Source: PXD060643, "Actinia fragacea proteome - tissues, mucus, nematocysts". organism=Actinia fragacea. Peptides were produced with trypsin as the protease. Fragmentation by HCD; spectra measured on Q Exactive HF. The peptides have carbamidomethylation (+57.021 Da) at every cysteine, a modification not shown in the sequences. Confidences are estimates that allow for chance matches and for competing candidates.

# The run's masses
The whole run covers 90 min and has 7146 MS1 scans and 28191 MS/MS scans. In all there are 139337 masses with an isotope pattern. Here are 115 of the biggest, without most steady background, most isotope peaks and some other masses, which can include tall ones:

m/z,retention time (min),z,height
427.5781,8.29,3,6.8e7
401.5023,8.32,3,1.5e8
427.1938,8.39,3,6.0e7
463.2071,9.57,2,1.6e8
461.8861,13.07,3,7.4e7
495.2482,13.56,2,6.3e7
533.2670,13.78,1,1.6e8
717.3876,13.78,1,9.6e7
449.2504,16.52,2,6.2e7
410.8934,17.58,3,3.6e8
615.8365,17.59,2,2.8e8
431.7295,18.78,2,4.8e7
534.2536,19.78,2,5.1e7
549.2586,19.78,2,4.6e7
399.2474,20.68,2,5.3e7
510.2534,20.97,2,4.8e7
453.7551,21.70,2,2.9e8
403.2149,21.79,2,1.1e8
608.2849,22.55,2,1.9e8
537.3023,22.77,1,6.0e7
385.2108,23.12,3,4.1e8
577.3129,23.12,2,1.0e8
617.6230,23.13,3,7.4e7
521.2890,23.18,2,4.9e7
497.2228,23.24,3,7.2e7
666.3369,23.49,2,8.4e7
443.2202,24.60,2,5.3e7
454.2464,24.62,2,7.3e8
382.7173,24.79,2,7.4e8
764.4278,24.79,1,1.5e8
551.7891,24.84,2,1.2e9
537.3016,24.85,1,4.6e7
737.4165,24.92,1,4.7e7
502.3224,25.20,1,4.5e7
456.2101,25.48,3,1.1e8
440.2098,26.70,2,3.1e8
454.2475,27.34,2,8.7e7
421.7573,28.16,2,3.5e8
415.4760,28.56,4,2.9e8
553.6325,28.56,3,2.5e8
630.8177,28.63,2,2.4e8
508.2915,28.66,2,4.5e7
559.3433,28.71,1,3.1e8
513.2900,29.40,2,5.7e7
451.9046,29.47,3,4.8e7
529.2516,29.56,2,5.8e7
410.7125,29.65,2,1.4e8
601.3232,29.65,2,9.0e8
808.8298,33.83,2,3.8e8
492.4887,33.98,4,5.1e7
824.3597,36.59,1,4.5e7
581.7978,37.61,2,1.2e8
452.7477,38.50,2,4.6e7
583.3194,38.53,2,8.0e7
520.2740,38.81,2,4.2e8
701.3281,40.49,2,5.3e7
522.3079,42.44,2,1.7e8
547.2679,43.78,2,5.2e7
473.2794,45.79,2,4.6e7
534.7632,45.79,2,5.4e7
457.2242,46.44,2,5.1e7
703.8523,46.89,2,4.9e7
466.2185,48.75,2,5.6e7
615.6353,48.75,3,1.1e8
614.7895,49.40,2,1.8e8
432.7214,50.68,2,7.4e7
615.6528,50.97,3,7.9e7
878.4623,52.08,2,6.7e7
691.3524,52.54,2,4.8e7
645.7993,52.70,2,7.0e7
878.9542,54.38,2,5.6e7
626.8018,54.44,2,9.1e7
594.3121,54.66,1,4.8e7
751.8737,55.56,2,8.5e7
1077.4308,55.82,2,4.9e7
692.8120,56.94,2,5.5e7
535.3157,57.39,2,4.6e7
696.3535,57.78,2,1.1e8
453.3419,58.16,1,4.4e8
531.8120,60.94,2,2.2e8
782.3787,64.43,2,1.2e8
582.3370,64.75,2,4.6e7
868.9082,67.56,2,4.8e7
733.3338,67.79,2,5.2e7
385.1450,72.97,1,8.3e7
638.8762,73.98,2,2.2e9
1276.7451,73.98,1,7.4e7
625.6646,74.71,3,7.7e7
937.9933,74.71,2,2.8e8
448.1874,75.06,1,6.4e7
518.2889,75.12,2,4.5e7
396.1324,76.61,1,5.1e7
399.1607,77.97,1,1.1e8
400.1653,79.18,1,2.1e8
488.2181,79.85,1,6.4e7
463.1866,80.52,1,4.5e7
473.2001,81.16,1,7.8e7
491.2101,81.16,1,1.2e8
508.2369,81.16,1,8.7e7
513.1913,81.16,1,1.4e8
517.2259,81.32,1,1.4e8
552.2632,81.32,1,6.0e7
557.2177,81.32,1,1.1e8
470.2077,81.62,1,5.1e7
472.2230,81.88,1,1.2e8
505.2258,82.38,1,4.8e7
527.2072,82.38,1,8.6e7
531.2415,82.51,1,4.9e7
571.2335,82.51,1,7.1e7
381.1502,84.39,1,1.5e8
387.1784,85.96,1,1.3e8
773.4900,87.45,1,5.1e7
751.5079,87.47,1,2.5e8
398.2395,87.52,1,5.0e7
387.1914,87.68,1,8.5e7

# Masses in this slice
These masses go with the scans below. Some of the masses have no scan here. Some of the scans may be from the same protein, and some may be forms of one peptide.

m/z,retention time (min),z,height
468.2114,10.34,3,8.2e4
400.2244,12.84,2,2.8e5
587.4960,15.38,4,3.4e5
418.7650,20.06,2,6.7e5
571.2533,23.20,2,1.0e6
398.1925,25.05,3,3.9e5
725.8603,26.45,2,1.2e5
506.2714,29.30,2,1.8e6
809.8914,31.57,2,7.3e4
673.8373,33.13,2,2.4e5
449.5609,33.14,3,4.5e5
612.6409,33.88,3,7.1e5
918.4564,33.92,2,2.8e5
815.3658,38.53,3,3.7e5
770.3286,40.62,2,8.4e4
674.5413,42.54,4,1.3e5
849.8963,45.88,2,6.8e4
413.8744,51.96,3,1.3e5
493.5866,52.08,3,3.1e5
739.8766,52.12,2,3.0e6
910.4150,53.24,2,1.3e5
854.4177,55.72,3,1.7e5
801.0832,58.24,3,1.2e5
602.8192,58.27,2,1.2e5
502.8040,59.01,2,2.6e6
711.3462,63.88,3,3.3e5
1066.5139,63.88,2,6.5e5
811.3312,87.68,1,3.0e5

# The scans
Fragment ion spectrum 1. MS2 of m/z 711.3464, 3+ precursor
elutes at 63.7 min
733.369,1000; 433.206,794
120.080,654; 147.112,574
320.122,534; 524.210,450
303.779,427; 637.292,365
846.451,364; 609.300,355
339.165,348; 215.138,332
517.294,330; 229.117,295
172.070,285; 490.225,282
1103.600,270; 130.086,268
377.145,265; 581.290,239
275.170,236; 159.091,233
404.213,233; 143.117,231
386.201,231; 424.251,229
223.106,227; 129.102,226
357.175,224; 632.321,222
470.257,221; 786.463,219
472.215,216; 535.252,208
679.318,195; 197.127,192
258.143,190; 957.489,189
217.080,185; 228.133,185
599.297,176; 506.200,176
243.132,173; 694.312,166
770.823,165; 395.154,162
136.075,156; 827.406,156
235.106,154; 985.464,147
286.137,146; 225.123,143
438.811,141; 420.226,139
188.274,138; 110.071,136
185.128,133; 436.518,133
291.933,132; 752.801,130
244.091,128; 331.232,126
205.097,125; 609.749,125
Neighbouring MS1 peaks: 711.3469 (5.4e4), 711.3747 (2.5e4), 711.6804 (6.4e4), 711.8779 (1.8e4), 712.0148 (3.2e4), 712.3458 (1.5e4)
Peak assignments: 147.112 y1, 275.170 y2, 404.213 y3, 517.294 y4, 632.321 y5, 733.369 y6, 846.451 y7, 243.132 b2, 357.175 b4, 470.257 b5, 599.297 b6, 827.406 b8, 129.102 y1-H2O, 130.086 y1-NH3, 258.143 y2-NH3, 386.201 y3-H2O, 957.489 y8-NH3, 225.123 b2-H2O, 339.165 b4-H2O, 581.290 b6-H2O, 215.138 a2, 228.133 internal LGG
Top candidate: ELGGLELDTDDQLTN(+0.98)IEQK
Estimated confidence: 99%
Protein: Tropomyosin-2-like (LOC116287308, A0A6P8H2K8, Actinia tenebrosa)

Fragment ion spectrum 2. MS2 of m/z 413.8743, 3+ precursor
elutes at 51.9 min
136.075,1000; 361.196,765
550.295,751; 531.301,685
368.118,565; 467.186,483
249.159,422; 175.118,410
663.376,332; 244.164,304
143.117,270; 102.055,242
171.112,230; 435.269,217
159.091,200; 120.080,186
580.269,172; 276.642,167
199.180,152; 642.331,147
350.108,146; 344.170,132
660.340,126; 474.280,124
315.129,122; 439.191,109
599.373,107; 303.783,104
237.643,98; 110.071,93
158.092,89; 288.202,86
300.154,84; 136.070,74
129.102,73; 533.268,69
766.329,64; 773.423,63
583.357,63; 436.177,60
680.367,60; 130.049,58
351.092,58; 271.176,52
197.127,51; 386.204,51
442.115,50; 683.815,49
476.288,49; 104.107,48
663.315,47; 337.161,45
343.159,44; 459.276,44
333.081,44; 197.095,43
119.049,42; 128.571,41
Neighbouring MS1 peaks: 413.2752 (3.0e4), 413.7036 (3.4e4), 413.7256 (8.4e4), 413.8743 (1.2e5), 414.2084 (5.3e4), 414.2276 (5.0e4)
Peak assignments: 175.118 y1, 361.196 y2, 474.280 y3, 237.643 y3^2+, 531.301 y4, 660.340 y5, 773.423 y6, 368.118 b3, 467.186 b4, 580.269 b5, 766.329 b7, 158.092 y1-NH3, 344.170 y2-NH3, 642.331 y5-H2O, 350.108 b3-H2O, 439.191 a4, 143.117 internal GL-CO, 171.112 internal GL, 300.154 internal LEG, 102.055 imm E, 110.071 imm H, 159.091 imm W
Top candidate: DDHVLEGLWR
Estimated confidence: 99%
Protein: Dipeptidyl peptidase 3 (LOC116306260, A0A6P8IXL7, Actinia tenebrosa)

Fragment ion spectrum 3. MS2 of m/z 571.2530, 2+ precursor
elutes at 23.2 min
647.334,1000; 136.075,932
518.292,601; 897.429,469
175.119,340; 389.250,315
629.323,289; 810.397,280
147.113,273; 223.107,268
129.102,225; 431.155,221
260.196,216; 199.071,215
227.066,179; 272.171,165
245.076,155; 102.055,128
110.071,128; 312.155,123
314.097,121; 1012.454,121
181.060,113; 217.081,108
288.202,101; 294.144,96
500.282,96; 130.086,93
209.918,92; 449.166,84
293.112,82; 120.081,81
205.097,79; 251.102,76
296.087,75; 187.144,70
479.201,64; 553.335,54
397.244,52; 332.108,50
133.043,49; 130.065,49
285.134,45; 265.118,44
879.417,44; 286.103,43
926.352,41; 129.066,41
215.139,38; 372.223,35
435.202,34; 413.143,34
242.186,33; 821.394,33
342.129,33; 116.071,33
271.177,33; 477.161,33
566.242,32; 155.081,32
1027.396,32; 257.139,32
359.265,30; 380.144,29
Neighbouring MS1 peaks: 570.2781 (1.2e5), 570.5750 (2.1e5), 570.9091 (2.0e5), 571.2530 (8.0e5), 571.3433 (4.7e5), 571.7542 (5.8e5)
Peak assignments: -
Top candidate: unknown

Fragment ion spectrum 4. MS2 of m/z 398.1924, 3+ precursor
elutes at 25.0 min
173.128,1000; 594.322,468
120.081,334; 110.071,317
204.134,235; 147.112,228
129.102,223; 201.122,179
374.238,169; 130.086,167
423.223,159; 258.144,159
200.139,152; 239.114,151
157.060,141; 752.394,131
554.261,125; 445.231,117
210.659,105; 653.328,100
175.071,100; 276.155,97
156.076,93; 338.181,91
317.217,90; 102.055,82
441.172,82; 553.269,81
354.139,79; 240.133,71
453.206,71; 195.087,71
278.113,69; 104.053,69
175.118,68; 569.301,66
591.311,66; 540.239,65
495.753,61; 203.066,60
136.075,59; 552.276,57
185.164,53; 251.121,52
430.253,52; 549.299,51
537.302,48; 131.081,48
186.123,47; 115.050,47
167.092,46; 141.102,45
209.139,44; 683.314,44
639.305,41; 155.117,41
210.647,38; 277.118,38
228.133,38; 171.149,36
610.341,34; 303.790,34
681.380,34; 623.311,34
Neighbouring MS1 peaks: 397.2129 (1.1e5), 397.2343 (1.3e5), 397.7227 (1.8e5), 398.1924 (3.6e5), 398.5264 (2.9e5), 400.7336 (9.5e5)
Peak assignments: 147.112 y1, 276.155 y2, 423.223 y3, 554.261 y4, 653.328 y5, 752.394 y6, 445.231 y7^2+, 495.753 y8^2+, 553.269 y9^2+, 203.066 b2, 441.172 b4, 540.239 b5, 639.305 b6, 129.102 y1-H2O, 130.086 y1-NH3, 258.144 y2-H2O, 175.071 a2, 338.181 internal THV, 354.139 internal DTH, 453.206 internal DTHV, 102.055 imm E, 104.053 imm M, 110.071 imm H, 120.081 imm F
Top candidate: SDTHVVMFEK
Estimated confidence: 99%
Protein: Neprilysin-like (LOC116290885, A0A6P8HBR9, Actinia tenebrosa)

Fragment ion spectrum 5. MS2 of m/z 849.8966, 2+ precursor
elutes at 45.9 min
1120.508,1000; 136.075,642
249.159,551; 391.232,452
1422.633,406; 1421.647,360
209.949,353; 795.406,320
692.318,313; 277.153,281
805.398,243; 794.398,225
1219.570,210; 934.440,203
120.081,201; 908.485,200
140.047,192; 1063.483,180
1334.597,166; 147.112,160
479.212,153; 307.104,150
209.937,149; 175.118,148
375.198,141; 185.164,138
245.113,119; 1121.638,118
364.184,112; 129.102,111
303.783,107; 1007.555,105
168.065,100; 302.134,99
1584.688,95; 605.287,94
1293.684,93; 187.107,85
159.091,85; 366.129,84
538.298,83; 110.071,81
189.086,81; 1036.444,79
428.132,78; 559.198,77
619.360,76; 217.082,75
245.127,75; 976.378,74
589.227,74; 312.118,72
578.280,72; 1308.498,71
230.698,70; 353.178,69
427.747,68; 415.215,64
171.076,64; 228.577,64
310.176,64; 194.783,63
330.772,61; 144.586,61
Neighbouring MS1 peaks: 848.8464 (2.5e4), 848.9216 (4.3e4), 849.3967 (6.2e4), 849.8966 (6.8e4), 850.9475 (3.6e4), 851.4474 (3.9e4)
Peak assignments: 175.118 y1, 375.198 y3, 605.287 y5, 692.318 y6, 805.398 y7, 934.440 y8, 1063.483 y9, 1120.508 y10, 1219.570 y11, 1334.597 y12, 1421.647 y13, 1584.688 y14, 277.153 b2, 364.184 b3, 479.212 b4, 578.280 b5, 249.159 a2, 171.076 internal ST-H2O, 189.086 internal ST, 302.134 internal SDV, 366.129 internal YSD, 136.075 imm Y
Top candidate: LYSDVGEELSTEAER picked at isotope +1
Estimated confidence: 99%
Protein: Hypoxia up-regulated protein 1 (LOC116287920, A0A6P8H4W9, Actinia tenebrosa)

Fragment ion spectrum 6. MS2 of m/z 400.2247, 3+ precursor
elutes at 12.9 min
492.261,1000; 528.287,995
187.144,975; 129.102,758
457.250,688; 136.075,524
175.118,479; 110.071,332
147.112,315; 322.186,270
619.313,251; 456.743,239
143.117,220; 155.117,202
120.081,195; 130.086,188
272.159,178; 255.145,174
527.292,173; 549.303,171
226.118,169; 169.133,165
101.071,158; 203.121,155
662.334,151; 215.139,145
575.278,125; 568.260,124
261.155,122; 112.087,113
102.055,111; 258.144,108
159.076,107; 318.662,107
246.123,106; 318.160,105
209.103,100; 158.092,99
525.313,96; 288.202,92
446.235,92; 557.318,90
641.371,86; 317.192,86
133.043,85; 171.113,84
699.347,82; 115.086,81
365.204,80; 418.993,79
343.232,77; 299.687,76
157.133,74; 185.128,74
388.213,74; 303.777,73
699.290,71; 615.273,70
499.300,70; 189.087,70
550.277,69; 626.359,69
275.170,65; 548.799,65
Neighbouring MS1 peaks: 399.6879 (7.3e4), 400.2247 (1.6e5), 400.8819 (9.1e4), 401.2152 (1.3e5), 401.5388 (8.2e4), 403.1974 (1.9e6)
Peak assignments: 175.118 y1, 322.186 y2, 226.118 y3^2+, 619.313 y5, 388.213 y6^2+, 456.743 y7^2+, 492.261 y8^2+, 548.799 y9^2+, 215.139 b2, 158.092 y1-NH3, 187.144 a2, 365.204 internal AHR, 102.055 imm E, 110.071 imm H, 112.087 imm R-NH3, 120.081 imm F, 549.303 y9^2+ isotope
Top candidate: TLAHRPAEFR picked at isotope +1
Estimated confidence: 90%
Protein: Uncharacterized protein LOC116293739 (LOC116293739, A0A6P8HWM3, Actinia tenebrosa)

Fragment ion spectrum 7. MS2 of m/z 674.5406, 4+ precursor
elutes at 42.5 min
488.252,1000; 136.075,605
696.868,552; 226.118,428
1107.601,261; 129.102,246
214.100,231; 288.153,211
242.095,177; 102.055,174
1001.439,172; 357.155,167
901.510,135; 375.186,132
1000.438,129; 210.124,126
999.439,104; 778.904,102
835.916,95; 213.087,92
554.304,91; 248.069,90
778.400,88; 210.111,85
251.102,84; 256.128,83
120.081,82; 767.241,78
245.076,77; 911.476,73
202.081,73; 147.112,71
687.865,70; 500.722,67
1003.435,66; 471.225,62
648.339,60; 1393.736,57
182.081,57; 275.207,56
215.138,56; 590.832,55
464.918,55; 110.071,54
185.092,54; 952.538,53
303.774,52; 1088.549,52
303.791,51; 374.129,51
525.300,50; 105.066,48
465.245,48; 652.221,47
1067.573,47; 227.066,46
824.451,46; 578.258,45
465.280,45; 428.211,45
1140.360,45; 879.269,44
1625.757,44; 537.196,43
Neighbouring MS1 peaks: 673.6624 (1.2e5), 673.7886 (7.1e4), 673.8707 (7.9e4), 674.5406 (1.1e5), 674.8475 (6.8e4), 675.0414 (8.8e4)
Peak assignments: 147.112 y1, 275.207 y2, 525.300 y4, 952.538 y8, 1067.573 y9, 590.832 y10^2+, 648.339 y11^2+, 696.868 y12^2+, 464.918 y12^3+, 778.400 y13^2+, 835.916 y14^2+, 202.081 b2, 374.129 b4, 537.196 b5, 652.221 b6, 767.241 b7, 1140.360 b10, 129.102 y1-H2O, 687.865 y12-H2O^2+, 879.269 b8-NH3, 102.055 imm E, 136.075 imm Y, 778.904 y13^2+ isotope
Top candidate: NSGDYDDEEDYPDLDGKLESYKK
Estimated confidence: 98%
Protein: Allograft inflammatory factor 1-like isoform X1 (LOC116296482, A0A6P8I5U8, Actinia tenebrosa)

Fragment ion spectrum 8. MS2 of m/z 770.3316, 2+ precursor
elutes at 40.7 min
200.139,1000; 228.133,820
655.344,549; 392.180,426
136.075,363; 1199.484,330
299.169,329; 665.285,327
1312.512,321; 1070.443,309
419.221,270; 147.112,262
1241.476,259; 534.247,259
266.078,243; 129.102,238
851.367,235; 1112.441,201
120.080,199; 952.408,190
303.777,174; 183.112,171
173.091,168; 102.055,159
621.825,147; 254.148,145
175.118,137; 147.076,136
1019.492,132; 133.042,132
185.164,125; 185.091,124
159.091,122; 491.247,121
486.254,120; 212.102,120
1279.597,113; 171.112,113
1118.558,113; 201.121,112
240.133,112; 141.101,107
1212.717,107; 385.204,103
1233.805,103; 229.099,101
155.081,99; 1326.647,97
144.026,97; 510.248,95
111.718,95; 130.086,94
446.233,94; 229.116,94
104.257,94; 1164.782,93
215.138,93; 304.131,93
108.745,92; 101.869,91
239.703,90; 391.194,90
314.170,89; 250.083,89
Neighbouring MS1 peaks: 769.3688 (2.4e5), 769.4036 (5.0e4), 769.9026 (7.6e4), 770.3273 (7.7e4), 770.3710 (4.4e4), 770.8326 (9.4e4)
Peak assignments: 147.112 y1, 419.221 y4, 534.247 y5, 665.285 y6, 851.367 y7, 952.408 y8, 1112.441 y9, 1241.476 y10, 1312.512 y11, 228.133 b2, 299.169 b3, 129.102 y1-H2O, 130.086 y1-NH3, 200.139 a2, 314.170 internal LAE, 102.055 imm E, 133.042 imm C(cam), 159.091 imm W
Top candidate: NLAECTWMDGNTK
Estimated confidence: 99%
Protein: Neprilysin-like (LOC116290885, A0A6P8HBR9, Actinia tenebrosa)

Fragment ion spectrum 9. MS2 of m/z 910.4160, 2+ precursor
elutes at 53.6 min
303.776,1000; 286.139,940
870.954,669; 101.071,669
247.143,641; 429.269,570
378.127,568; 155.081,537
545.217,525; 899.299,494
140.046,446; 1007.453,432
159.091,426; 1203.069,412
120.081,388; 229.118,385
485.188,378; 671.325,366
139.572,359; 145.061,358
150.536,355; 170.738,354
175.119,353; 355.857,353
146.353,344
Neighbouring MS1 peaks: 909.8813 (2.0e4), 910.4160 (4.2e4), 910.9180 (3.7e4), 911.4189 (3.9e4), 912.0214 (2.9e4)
Peak assignments: -
Top candidate: unidentified

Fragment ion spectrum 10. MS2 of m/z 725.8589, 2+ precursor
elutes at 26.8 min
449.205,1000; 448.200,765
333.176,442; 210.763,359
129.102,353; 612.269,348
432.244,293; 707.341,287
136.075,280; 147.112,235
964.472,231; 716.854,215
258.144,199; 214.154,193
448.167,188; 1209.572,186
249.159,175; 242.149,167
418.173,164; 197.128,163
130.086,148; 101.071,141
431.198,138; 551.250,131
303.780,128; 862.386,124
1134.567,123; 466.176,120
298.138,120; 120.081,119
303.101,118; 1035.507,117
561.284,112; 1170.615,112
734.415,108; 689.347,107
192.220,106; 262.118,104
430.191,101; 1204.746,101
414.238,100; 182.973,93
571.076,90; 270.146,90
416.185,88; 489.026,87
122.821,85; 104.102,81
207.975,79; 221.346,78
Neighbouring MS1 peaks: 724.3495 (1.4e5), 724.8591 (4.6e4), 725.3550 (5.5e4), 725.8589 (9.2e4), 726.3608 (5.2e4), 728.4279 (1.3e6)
Peak assignments: 147.112 y1, 432.244 y4, 561.284 y5, 689.347 y6, 964.472 y8, 1035.507 y9, 1209.572 y11, 242.149 b2, 129.102 y1-H2O, 130.086 y1-NH3, 414.238 y4-H2O, 101.071 a1, 214.154 a2, 716.854 parent-H2O^2+, 120.081 imm F
Top candidate: QLSSAFQQEPTSK
Estimated confidence: 99%
Protein: Syntaxin-8-like isoform X1 (LOC116307454, A0A6P8J6R0, Actinia tenebrosa)

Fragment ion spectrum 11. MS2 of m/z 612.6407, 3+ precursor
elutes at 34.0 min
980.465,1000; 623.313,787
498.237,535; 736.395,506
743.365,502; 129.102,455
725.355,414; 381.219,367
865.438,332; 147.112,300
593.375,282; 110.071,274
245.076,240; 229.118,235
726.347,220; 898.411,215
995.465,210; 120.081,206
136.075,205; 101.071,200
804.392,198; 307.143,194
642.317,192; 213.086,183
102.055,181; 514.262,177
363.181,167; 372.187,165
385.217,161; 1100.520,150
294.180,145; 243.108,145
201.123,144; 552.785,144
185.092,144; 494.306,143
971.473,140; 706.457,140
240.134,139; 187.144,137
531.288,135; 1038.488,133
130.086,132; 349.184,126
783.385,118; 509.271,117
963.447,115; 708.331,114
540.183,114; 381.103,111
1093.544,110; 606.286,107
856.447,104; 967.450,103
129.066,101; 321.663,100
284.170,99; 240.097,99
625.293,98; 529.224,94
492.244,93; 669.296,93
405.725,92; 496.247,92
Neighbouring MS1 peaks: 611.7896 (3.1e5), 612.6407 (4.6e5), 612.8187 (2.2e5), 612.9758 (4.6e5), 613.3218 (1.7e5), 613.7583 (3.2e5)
Peak assignments: 147.112 y1, 294.180 y2, 509.271 y4, 623.313 y5, 736.395 y6, 865.438 y7, 980.465 y8, 1093.544 y9, 726.347 y12^2+, 385.217 b3, 514.262 b4, 642.317 b5, 321.663 b5^2+, 743.365 b6, 372.187 b6^2+, 856.447 b7, 971.473 b8, 1100.520 b9, 129.102 y1-H2O, 130.086 y1-NH3, 492.244 y4-NH3, 606.286 y5-NH3, 963.447 y8-NH3, 240.134 b2-NH3, 120.081 b2-H2O^2+, 496.247 b4-H2O, 625.293 b5-NH3, 725.355 b6-H2O, 363.181 b6-H2O^2+, 201.123 internal LD-CO, 229.118 internal LD, 243.108 internal NQ, 245.076 internal DE, 101.071 imm Q, 102.055 imm E
Top candidate: KQQEQTLDEINQSFK
Estimated confidence: 99%
Protein: Allograft inflammatory factor 1-like isoform X1 (LOC116296482, A0A6P8I5U8, Actinia tenebrosa)

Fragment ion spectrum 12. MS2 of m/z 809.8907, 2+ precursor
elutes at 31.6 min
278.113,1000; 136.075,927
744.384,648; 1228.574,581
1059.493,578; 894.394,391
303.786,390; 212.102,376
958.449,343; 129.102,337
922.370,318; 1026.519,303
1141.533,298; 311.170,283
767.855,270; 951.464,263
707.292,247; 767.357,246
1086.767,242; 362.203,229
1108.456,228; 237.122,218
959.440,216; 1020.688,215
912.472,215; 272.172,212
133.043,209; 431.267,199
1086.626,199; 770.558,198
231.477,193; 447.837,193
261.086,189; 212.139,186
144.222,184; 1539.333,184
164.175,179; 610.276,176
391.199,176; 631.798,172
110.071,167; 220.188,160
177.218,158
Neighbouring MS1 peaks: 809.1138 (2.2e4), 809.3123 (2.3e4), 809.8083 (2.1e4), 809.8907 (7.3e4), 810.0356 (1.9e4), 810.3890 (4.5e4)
Peak assignments: 362.203 y3, 744.384 y7, 912.472 y9, 1026.519 y11, 1141.533 y12, 1228.574 y13, 278.113 b2, 391.199 b3, 707.292 b7, 129.102 y1-H2O, 261.086 b2-NH3, 212.102 internal GGP, 136.075 imm Y
Top candidate: YNISN(+0.98)GGPAPEGVTNK
Estimated confidence: 90%
Protein: phosphoglucomutase (alpha-D-glucose-1,6-bisphosphate-dependent) (LOC116307973, A0A6P8J8R7, Actinia tenebrosa)

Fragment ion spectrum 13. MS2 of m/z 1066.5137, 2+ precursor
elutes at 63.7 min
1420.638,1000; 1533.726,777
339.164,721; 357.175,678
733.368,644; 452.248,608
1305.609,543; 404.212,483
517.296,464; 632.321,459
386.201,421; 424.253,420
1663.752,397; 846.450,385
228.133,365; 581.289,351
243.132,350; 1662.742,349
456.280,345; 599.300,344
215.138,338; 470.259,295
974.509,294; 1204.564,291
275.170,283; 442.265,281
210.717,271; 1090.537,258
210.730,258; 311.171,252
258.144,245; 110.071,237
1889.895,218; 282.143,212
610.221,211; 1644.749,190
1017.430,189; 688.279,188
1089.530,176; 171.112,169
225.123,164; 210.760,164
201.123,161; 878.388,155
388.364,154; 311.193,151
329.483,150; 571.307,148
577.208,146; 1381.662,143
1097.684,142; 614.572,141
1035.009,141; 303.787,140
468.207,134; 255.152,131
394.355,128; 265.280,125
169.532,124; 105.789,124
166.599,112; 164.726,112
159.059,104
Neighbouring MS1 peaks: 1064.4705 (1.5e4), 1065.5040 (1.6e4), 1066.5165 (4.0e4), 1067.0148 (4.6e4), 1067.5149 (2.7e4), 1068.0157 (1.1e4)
Same neutral mass as scan 1, in a different charge state and at about the same time. Recurring here: that scan's b5, b6, y2, y3, y4, y5, y6 and y7.
Peak assignments: 275.170 y2, 404.212 y3, 517.296 y4, 632.321 y5, 733.368 y6, 846.450 y7, 974.509 y8, 1089.530 y9, 1204.564 y10, 1305.609 y11, 1420.638 y12, 1533.726 y13, 1889.895 y17, 243.132 b2, 357.175 b4, 470.259 b5, 599.300 b6, 258.144 y2-NH3, 386.201 y3-H2O, 1644.749 y14-H2O, 225.123 b2-H2O, 282.143 b3-H2O, 339.164 b4-H2O, 452.248 b5-H2O, 581.289 b6-H2O, 215.138 a2, 442.265 a5, 571.307 a6, 171.112 internal LG, 228.133 internal LGG
Top candidate: ELGGLELDTDDQLTN(+0.98)IEQK
Estimated confidence: 99%
Protein: Tropomyosin-2-like (LOC116287308, A0A6P8H2K8, Actinia tenebrosa)

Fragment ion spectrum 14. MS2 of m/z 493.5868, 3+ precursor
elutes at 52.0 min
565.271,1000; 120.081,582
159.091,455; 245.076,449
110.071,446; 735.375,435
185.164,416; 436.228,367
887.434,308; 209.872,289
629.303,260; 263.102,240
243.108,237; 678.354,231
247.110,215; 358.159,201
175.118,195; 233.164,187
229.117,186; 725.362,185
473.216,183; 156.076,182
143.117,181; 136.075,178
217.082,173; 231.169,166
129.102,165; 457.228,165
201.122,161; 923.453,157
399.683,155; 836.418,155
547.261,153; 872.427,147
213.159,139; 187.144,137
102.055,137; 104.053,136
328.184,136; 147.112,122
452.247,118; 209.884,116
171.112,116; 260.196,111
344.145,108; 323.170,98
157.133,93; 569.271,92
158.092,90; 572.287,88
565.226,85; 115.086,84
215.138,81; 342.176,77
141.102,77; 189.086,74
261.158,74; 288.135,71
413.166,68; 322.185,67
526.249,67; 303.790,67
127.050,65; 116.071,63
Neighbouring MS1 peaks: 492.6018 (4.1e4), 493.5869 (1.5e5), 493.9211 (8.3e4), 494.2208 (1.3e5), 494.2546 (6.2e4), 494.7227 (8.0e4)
Peak assignments: 175.118 y1, 322.185 y2, 436.228 y3, 565.271 y4, 678.354 y5, 735.375 y6, 836.418 y7, 923.453 y8, 213.159 b2, 328.184 b3, 457.228 b4, 158.092 y1-NH3, 547.261 y4-H2O, 185.164 a2, 344.145 internal DEV, 358.159 internal LDE, 102.055 imm E, 120.081 imm F
Top candidate: VLDEVSTGIENFR
Estimated confidence: 99%
Protein: Tropomyosin-2-like (LOC116287308, A0A6P8H2K8, Actinia tenebrosa)

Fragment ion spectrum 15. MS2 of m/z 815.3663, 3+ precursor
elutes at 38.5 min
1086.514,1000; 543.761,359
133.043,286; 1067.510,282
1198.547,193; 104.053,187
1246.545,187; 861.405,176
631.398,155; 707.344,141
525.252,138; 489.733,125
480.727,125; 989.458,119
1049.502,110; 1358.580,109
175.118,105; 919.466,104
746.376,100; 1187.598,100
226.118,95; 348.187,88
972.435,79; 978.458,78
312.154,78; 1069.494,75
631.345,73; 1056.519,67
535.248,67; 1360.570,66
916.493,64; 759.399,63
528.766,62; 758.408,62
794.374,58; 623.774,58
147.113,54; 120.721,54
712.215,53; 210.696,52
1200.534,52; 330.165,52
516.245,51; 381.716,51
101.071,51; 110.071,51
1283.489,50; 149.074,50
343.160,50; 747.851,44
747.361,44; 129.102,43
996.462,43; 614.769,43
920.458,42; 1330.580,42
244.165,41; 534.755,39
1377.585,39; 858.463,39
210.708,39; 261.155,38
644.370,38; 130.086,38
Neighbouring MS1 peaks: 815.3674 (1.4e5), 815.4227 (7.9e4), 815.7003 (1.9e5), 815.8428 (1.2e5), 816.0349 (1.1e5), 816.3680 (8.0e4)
Peak assignments: 175.118 y1, 631.345 y5, 746.376 y6, 861.405 y7, 989.458 y8, 1086.514 y9, 543.761 y9^2+, 1246.545 y10, 623.774 y10^2+, 1377.585 y11, 707.344 b7, 794.374 b8, 996.462 b10, 1067.510 b11, 1198.547 b12, 1358.580 b13, 972.435 y8-NH3, 1069.494 y9-NH3, 534.755 y9-H2O^2+, 535.248 y9-NH3^2+, 614.769 y10-H2O^2+, 1360.570 y11-NH3, 978.458 b10-H2O, 489.733 b10-H2O^2+, 1049.502 b11-H2O, 525.252 b11-H2O^2+, 1330.580 a13, 226.118 internal PQ, 101.071 imm Q, 104.053 imm M, 110.071 imm H, 133.043 imm C(cam)
Top candidate: N(+0.98)GVQHGLSTTAMCPQDDQNTIR
Estimated confidence: 95%
Protein: Collagen alpha-1(XV) chain-like (LOC116299675, A0A6P8IAL6, Actinia tenebrosa)

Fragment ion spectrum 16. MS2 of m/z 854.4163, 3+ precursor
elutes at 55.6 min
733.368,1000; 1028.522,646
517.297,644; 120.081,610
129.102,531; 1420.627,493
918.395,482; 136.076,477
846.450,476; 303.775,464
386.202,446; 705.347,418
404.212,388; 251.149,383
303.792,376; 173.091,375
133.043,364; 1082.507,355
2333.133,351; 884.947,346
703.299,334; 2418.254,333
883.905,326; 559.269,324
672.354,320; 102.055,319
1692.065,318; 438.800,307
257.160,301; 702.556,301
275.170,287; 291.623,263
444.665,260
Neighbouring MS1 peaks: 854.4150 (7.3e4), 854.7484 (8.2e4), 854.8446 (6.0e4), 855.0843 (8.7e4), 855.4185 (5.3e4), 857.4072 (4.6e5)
Relative to scan 1, this peptide measures about 429.21 Da heavier. The peaks in common include that scan's y2, y3, y4, y6 and y7. Moved by the same mass: that scan's b2 to 672.354 (b6 here), b6 to 1028.522 (b10 here).
Peak assignments: 275.170 y2, 404.212 y3, 517.297 y4, 733.368 y6, 846.450 y7, 1420.627 y12, 173.091 b2, 559.269 b5, 672.354 b6, 1028.522 b10, 129.102 y1-H2O, 257.160 y2-H2O, 386.202 y3-H2O, 102.055 imm E
Top candidate: ATEKELGGLELDTDDQLTN(+0.98)IEQK
Estimated confidence: 90%
Protein: Tropomyosin-2-like (LOC116287308, A0A6P8H2K8, Actinia tenebrosa)

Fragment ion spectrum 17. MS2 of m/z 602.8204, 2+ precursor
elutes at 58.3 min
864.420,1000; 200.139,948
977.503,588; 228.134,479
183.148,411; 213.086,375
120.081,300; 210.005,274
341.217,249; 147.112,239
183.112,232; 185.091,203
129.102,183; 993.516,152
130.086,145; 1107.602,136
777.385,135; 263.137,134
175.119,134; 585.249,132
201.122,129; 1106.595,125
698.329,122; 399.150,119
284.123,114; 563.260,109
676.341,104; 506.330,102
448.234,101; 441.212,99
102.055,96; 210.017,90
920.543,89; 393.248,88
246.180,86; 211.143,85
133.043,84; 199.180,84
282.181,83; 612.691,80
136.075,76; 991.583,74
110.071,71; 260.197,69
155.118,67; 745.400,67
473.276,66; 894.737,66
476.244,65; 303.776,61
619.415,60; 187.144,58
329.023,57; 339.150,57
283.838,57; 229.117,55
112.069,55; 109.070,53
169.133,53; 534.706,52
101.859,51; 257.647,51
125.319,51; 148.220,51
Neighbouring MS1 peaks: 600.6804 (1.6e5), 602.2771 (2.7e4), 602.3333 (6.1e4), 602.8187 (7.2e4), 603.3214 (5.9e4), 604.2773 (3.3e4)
Peak assignments: 175.119 y1, 448.234 y3, 563.260 y4, 676.341 y5, 777.385 y6, 864.420 y7, 977.503 y8, 228.134 b2, 341.217 b3, 200.139 a2, 133.043 imm C(cam)
Top candidate: NLISTLDCLR
Estimated confidence: 99%
Protein: Transducin-like enhancer protein 1 isoform X1 (LOC116290564, A0A6P8HCW6, Actinia tenebrosa)

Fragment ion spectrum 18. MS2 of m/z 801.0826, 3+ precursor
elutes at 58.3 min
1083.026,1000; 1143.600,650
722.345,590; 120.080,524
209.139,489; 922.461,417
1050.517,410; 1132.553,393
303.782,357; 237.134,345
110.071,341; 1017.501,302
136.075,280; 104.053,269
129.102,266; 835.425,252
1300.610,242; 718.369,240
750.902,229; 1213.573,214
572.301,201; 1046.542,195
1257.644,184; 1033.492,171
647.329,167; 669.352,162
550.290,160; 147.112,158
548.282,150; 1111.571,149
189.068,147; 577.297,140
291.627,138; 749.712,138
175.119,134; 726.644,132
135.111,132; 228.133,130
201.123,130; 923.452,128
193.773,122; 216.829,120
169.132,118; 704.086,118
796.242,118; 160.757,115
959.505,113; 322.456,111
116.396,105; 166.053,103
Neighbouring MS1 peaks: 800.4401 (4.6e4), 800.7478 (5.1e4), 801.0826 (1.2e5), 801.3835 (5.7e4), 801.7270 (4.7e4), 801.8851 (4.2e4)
Peak assignments: 147.112 y1, 647.329 y6, 718.369 y7, 959.505 y9, 1046.542 y10, 1143.600 y11, 572.301 y11^2+, 1257.644 b12, 129.102 y1-H2O, 120.080 b3-H2O^2+
Top candidate: GKAPEINSEIAFPSLQAAVQDSK picked at isotope +1
Estimated confidence: 80%
Not ruled out: GKAPEIN(+0.98)SEIAFPSLQAAVQDSK (prob. 5%)
Protein: Protein CDV3 homolog (LOC116291778, A0A6P8HQD0, Actinia tenebrosa)

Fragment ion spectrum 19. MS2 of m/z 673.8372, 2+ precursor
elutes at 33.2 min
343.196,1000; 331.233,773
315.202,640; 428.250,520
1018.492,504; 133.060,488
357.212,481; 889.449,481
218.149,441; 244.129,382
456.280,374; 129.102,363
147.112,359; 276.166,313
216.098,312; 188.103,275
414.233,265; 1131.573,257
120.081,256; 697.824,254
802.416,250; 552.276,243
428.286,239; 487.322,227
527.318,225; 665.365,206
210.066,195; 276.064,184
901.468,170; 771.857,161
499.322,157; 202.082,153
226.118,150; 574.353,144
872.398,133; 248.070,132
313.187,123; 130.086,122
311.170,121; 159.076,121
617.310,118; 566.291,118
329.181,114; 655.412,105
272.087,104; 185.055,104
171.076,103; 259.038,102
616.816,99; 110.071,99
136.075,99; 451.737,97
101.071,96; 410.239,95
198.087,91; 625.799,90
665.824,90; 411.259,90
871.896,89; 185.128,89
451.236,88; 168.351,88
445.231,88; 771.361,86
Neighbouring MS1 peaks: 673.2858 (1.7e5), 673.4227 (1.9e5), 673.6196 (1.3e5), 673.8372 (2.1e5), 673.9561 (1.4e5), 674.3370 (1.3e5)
Peak assignments: 276.166 y2, 552.276 y4, 665.365 y5, 802.416 y6, 889.449 y7, 445.231 y7^2+, 1018.492 y8, 1131.573 y9, 566.291 y9^2+, 616.816 y10^2+, 216.098 b2, 329.181 b3, 198.087 b2-H2O, 311.170 b3-H2O, 188.103 a2, 110.071 imm H, 120.081 imm F
Top candidate: NTLESHIFETR
Estimated confidence: 99%
Protein: Hypoxia up-regulated protein 1 (LOC116287920, A0A6P8H4W9, Actinia tenebrosa)

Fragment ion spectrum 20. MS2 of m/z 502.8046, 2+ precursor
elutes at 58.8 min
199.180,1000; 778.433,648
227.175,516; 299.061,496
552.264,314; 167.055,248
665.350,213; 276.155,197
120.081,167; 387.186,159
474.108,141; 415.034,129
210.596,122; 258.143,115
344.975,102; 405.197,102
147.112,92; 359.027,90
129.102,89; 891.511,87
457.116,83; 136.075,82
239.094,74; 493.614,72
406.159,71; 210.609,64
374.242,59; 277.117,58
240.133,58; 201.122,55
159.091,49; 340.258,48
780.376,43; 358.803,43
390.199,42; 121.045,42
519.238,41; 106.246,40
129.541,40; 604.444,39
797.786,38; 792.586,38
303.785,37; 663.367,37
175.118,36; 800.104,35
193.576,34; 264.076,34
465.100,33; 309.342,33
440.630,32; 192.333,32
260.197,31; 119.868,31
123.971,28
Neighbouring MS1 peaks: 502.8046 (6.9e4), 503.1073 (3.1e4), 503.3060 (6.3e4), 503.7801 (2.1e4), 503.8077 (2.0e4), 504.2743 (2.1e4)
Peak assignments: 147.112 y1, 276.155 y2, 405.197 y3, 552.264 y4, 665.350 y5, 778.433 y6, 891.511 y7, 227.175 b2, 340.258 b3, 129.102 y1-H2O, 258.143 y2-H2O, 387.186 y3-H2O, 199.180 a2, 277.117 internal FE, 374.242 internal LLF, 390.199 internal LFE, 406.159 internal FEE, 120.081 imm F
Top candidate: LILLFEEK
Estimated confidence: 99%
Protein: Allograft inflammatory factor 1-like isoform X1 (LOC116296482, A0A6P8I5U8, Actinia tenebrosa)

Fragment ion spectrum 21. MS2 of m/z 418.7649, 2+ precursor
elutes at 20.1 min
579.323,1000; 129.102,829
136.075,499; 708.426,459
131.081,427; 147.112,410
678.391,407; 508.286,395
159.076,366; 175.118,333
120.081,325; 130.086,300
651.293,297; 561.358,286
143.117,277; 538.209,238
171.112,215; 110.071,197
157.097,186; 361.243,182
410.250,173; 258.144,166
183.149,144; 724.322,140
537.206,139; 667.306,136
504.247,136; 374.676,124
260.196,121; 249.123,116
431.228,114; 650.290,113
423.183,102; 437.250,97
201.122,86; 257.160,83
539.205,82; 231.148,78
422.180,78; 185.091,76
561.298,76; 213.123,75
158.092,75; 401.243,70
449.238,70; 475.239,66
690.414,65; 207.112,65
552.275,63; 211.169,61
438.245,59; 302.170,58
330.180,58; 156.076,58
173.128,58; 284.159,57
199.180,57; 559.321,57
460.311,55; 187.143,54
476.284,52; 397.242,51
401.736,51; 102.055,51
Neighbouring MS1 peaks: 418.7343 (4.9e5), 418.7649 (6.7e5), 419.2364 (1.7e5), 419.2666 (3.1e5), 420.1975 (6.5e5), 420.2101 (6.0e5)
Peak assignments: 147.112 y1, 260.196 y2, 361.243 y3, 460.311 y4, 561.358 y5, 708.426 y6, 476.284 b4, 690.414 b6, 129.102 y1-H2O, 130.086 y1-NH3, 559.321 b5-H2O, 410.250 parent-NH3^2+, 284.159 internal TVT-H2O, 302.170 internal TVT, 449.238 internal FTVT, 120.081 imm F
Top candidate: KFTVTIK
Estimated confidence: 99%
Protein: phosphoglucomutase (alpha-D-glucose-1,6-bisphosphate-dependent) (LOC116307973, A0A6P8J8R7, Actinia tenebrosa)

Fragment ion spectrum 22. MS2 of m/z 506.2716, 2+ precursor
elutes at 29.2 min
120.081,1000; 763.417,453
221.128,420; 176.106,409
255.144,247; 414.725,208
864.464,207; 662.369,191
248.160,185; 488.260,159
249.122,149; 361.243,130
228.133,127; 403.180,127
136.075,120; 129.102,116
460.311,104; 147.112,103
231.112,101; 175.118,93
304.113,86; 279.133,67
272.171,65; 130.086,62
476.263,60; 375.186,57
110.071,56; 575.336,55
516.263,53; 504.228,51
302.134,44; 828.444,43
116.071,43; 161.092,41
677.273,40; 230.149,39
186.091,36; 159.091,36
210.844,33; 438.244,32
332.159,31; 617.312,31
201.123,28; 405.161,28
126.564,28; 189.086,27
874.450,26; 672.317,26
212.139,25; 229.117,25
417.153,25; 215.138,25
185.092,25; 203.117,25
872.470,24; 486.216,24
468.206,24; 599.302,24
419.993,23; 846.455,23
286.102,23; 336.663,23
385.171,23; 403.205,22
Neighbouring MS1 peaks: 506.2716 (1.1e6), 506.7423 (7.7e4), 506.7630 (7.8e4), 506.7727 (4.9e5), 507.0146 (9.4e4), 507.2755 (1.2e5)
Peak assignments: 147.112 y1, 248.160 y2, 361.243 y3, 460.311 y4, 575.336 y5, 662.369 y6, 763.417 y7, 864.464 y8, 249.122 b2, 129.102 y1-H2O, 130.086 y1-NH3, 230.149 y2-H2O, 846.455 y8-H2O, 231.112 b2-H2O, 332.159 b3-H2O, 221.128 a2, 161.092 internal TS-CO, 189.086 internal TS, 215.138 internal IT, 286.102 internal TSD-H2O, 302.134 internal SDV, 304.113 internal TSD, 403.180 internal TSDV, 405.161 internal TTSD, 120.081 imm F
Top candidate: FTTSDVITK
Estimated confidence: 99%
Protein: Protein CDV3 homolog (LOC116291778, A0A6P8HQD0, Actinia tenebrosa)

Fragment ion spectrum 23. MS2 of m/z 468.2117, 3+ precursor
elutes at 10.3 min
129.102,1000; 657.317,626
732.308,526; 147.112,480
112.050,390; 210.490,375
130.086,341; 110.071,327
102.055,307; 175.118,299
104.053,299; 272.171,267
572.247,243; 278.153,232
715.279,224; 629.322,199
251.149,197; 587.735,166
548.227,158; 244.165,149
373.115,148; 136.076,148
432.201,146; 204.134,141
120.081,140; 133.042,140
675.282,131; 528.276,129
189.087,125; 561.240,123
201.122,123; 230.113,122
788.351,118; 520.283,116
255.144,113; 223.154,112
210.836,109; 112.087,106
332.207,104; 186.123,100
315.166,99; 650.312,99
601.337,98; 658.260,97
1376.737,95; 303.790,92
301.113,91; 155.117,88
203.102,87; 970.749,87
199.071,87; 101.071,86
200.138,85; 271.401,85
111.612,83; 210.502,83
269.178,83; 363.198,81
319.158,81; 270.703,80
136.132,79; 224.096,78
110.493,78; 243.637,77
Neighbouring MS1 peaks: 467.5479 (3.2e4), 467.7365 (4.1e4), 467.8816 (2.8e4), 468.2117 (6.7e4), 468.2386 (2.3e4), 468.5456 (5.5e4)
Peak assignments: -
Top candidate: no reliable match

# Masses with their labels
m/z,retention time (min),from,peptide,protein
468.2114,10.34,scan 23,no label,-
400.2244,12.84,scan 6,TLAHRPAEFR picked at isotope +1,Uncharacterized protein LOC116293739 (A0A6P8HWM3)
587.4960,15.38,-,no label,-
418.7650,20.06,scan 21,KFTVTIK,"phosphoglucomutase (alpha-D-glucose-1,6-bisphosphate-dependent) (A0A6P8J8R7)"
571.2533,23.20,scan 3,no label,-
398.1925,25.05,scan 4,SDTHVVMFEK,Neprilysin-like (A0A6P8HBR9)
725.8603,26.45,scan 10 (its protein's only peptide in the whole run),QLSSAFQQEPTSK,Syntaxin-8-like isoform X1 (A0A6P8J6R0) (rests on one peptide)
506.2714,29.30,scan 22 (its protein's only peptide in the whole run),FTTSDVITK,Protein CDV3 homolog (A0A6P8HQD0) (rests on one peptide)
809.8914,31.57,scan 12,YNISN(+0.98)GGPAPEGVTNK,"phosphoglucomutase (alpha-D-glucose-1,6-bisphosphate-dependent) (A0A6P8J8R7)"
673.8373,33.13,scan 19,NTLESHIFETR,Hypoxia up-regulated protein 1 (A0A6P8H4W9)
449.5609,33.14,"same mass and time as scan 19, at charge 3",NTLESHIFETR,Hypoxia up-regulated protein 1 (A0A6P8H4W9)
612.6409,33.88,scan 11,KQQEQTLDEINQSFK,Allograft inflammatory factor 1-like isoform X1 (A0A6P8I5U8)
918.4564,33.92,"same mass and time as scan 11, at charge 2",KQQEQTLDEINQSFK,Allograft inflammatory factor 1-like isoform X1 (A0A6P8I5U8)
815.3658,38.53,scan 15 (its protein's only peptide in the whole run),N(+0.98)GVQHGLSTTAMCPQDDQNTIR,Collagen alpha-1(XV) chain-like (A0A6P8IAL6) (rests on one peptide)
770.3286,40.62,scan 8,NLAECTWMDGNTK,Neprilysin-like (A0A6P8HBR9)
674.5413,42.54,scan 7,NSGDYDDEEDYPDLDGKLESYKK,Allograft inflammatory factor 1-like isoform X1 (A0A6P8I5U8)
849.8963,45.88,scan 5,LYSDVGEELSTEAER picked at isotope +1,Hypoxia up-regulated protein 1 (A0A6P8H4W9)
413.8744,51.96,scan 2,DDHVLEGLWR,Dipeptidyl peptidase 3 (A0A6P8IXL7)
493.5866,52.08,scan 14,VLDEVSTGIENFR,Tropomyosin-2-like (A0A6P8H2K8)
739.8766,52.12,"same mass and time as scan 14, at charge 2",VLDEVSTGIENFR,Tropomyosin-2-like (A0A6P8H2K8)
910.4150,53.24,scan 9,no label,-
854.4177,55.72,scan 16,ATEKELGGLELDTDDQLTN(+0.98)IEQK,Tropomyosin-2-like (A0A6P8H2K8)
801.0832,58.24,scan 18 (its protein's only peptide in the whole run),GKAPEINSEIAFPSLQAAVQDSK picked at isotope +1 (uncertain),Protein CDV3 homolog (A0A6P8HQD0) (rests on one peptide)
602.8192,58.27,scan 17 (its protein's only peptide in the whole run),NLISTLDCLR,Transducin-like enhancer protein 1 isoform X1 (A0A6P8HCW6) (rests on one peptide)
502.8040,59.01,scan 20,LILLFEEK,Allograft inflammatory factor 1-like isoform X1 (A0A6P8I5U8)
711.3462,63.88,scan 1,ELGGLELDTDDQLTN(+0.98)IEQK,Tropomyosin-2-like (A0A6P8H2K8)
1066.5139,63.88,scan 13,ELGGLELDTDDQLTN(+0.98)IEQK,Tropomyosin-2-like (A0A6P8H2K8)
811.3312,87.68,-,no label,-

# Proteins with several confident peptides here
- Scans 1, 13, 14 and 16: 3 peptides of Tropomyosin-2-like (LOC116287308, A0A6P8H2K8, Actinia tenebrosa). These scans cover residues 88-110 and 215-227 of its 248 residues.
- Scans 4 and 8: 2 peptides of Neprilysin-like (LOC116290885, A0A6P8HBR9, Actinia tenebrosa). These scans cover residues 224-233 and 472-484 of its 763 residues.
- Scans 5 and 19: 2 peptides of Hypoxia up-regulated protein 1 (LOC116287920, A0A6P8H4W9, Actinia tenebrosa). These scans cover residues 551-561 and 564-578 of its 850 residues.
- Scans 7, 11 and 20: 3 peptides of Allograft inflammatory factor 1-like isoform X1 (LOC116296482, A0A6P8I5U8, Actinia tenebrosa). These scans cover residues 17-54 and 133-140 of its 160 residues.
- Scans 12 and 21: 2 peptides of phosphoglucomutase (alpha-D-glucose-1,6-bisphosphate-dependent) (LOC116307973, A0A6P8J8R7, Actinia tenebrosa). These scans cover residues 130-145 and 180-186 of its 566 residues.
- Scans 18 and 22: 2 peptides of Protein CDV3 homolog (LOC116291778, A0A6P8HQD0, Actinia tenebrosa). These scans cover residues 79-87 and 224-246 of its 288 residues.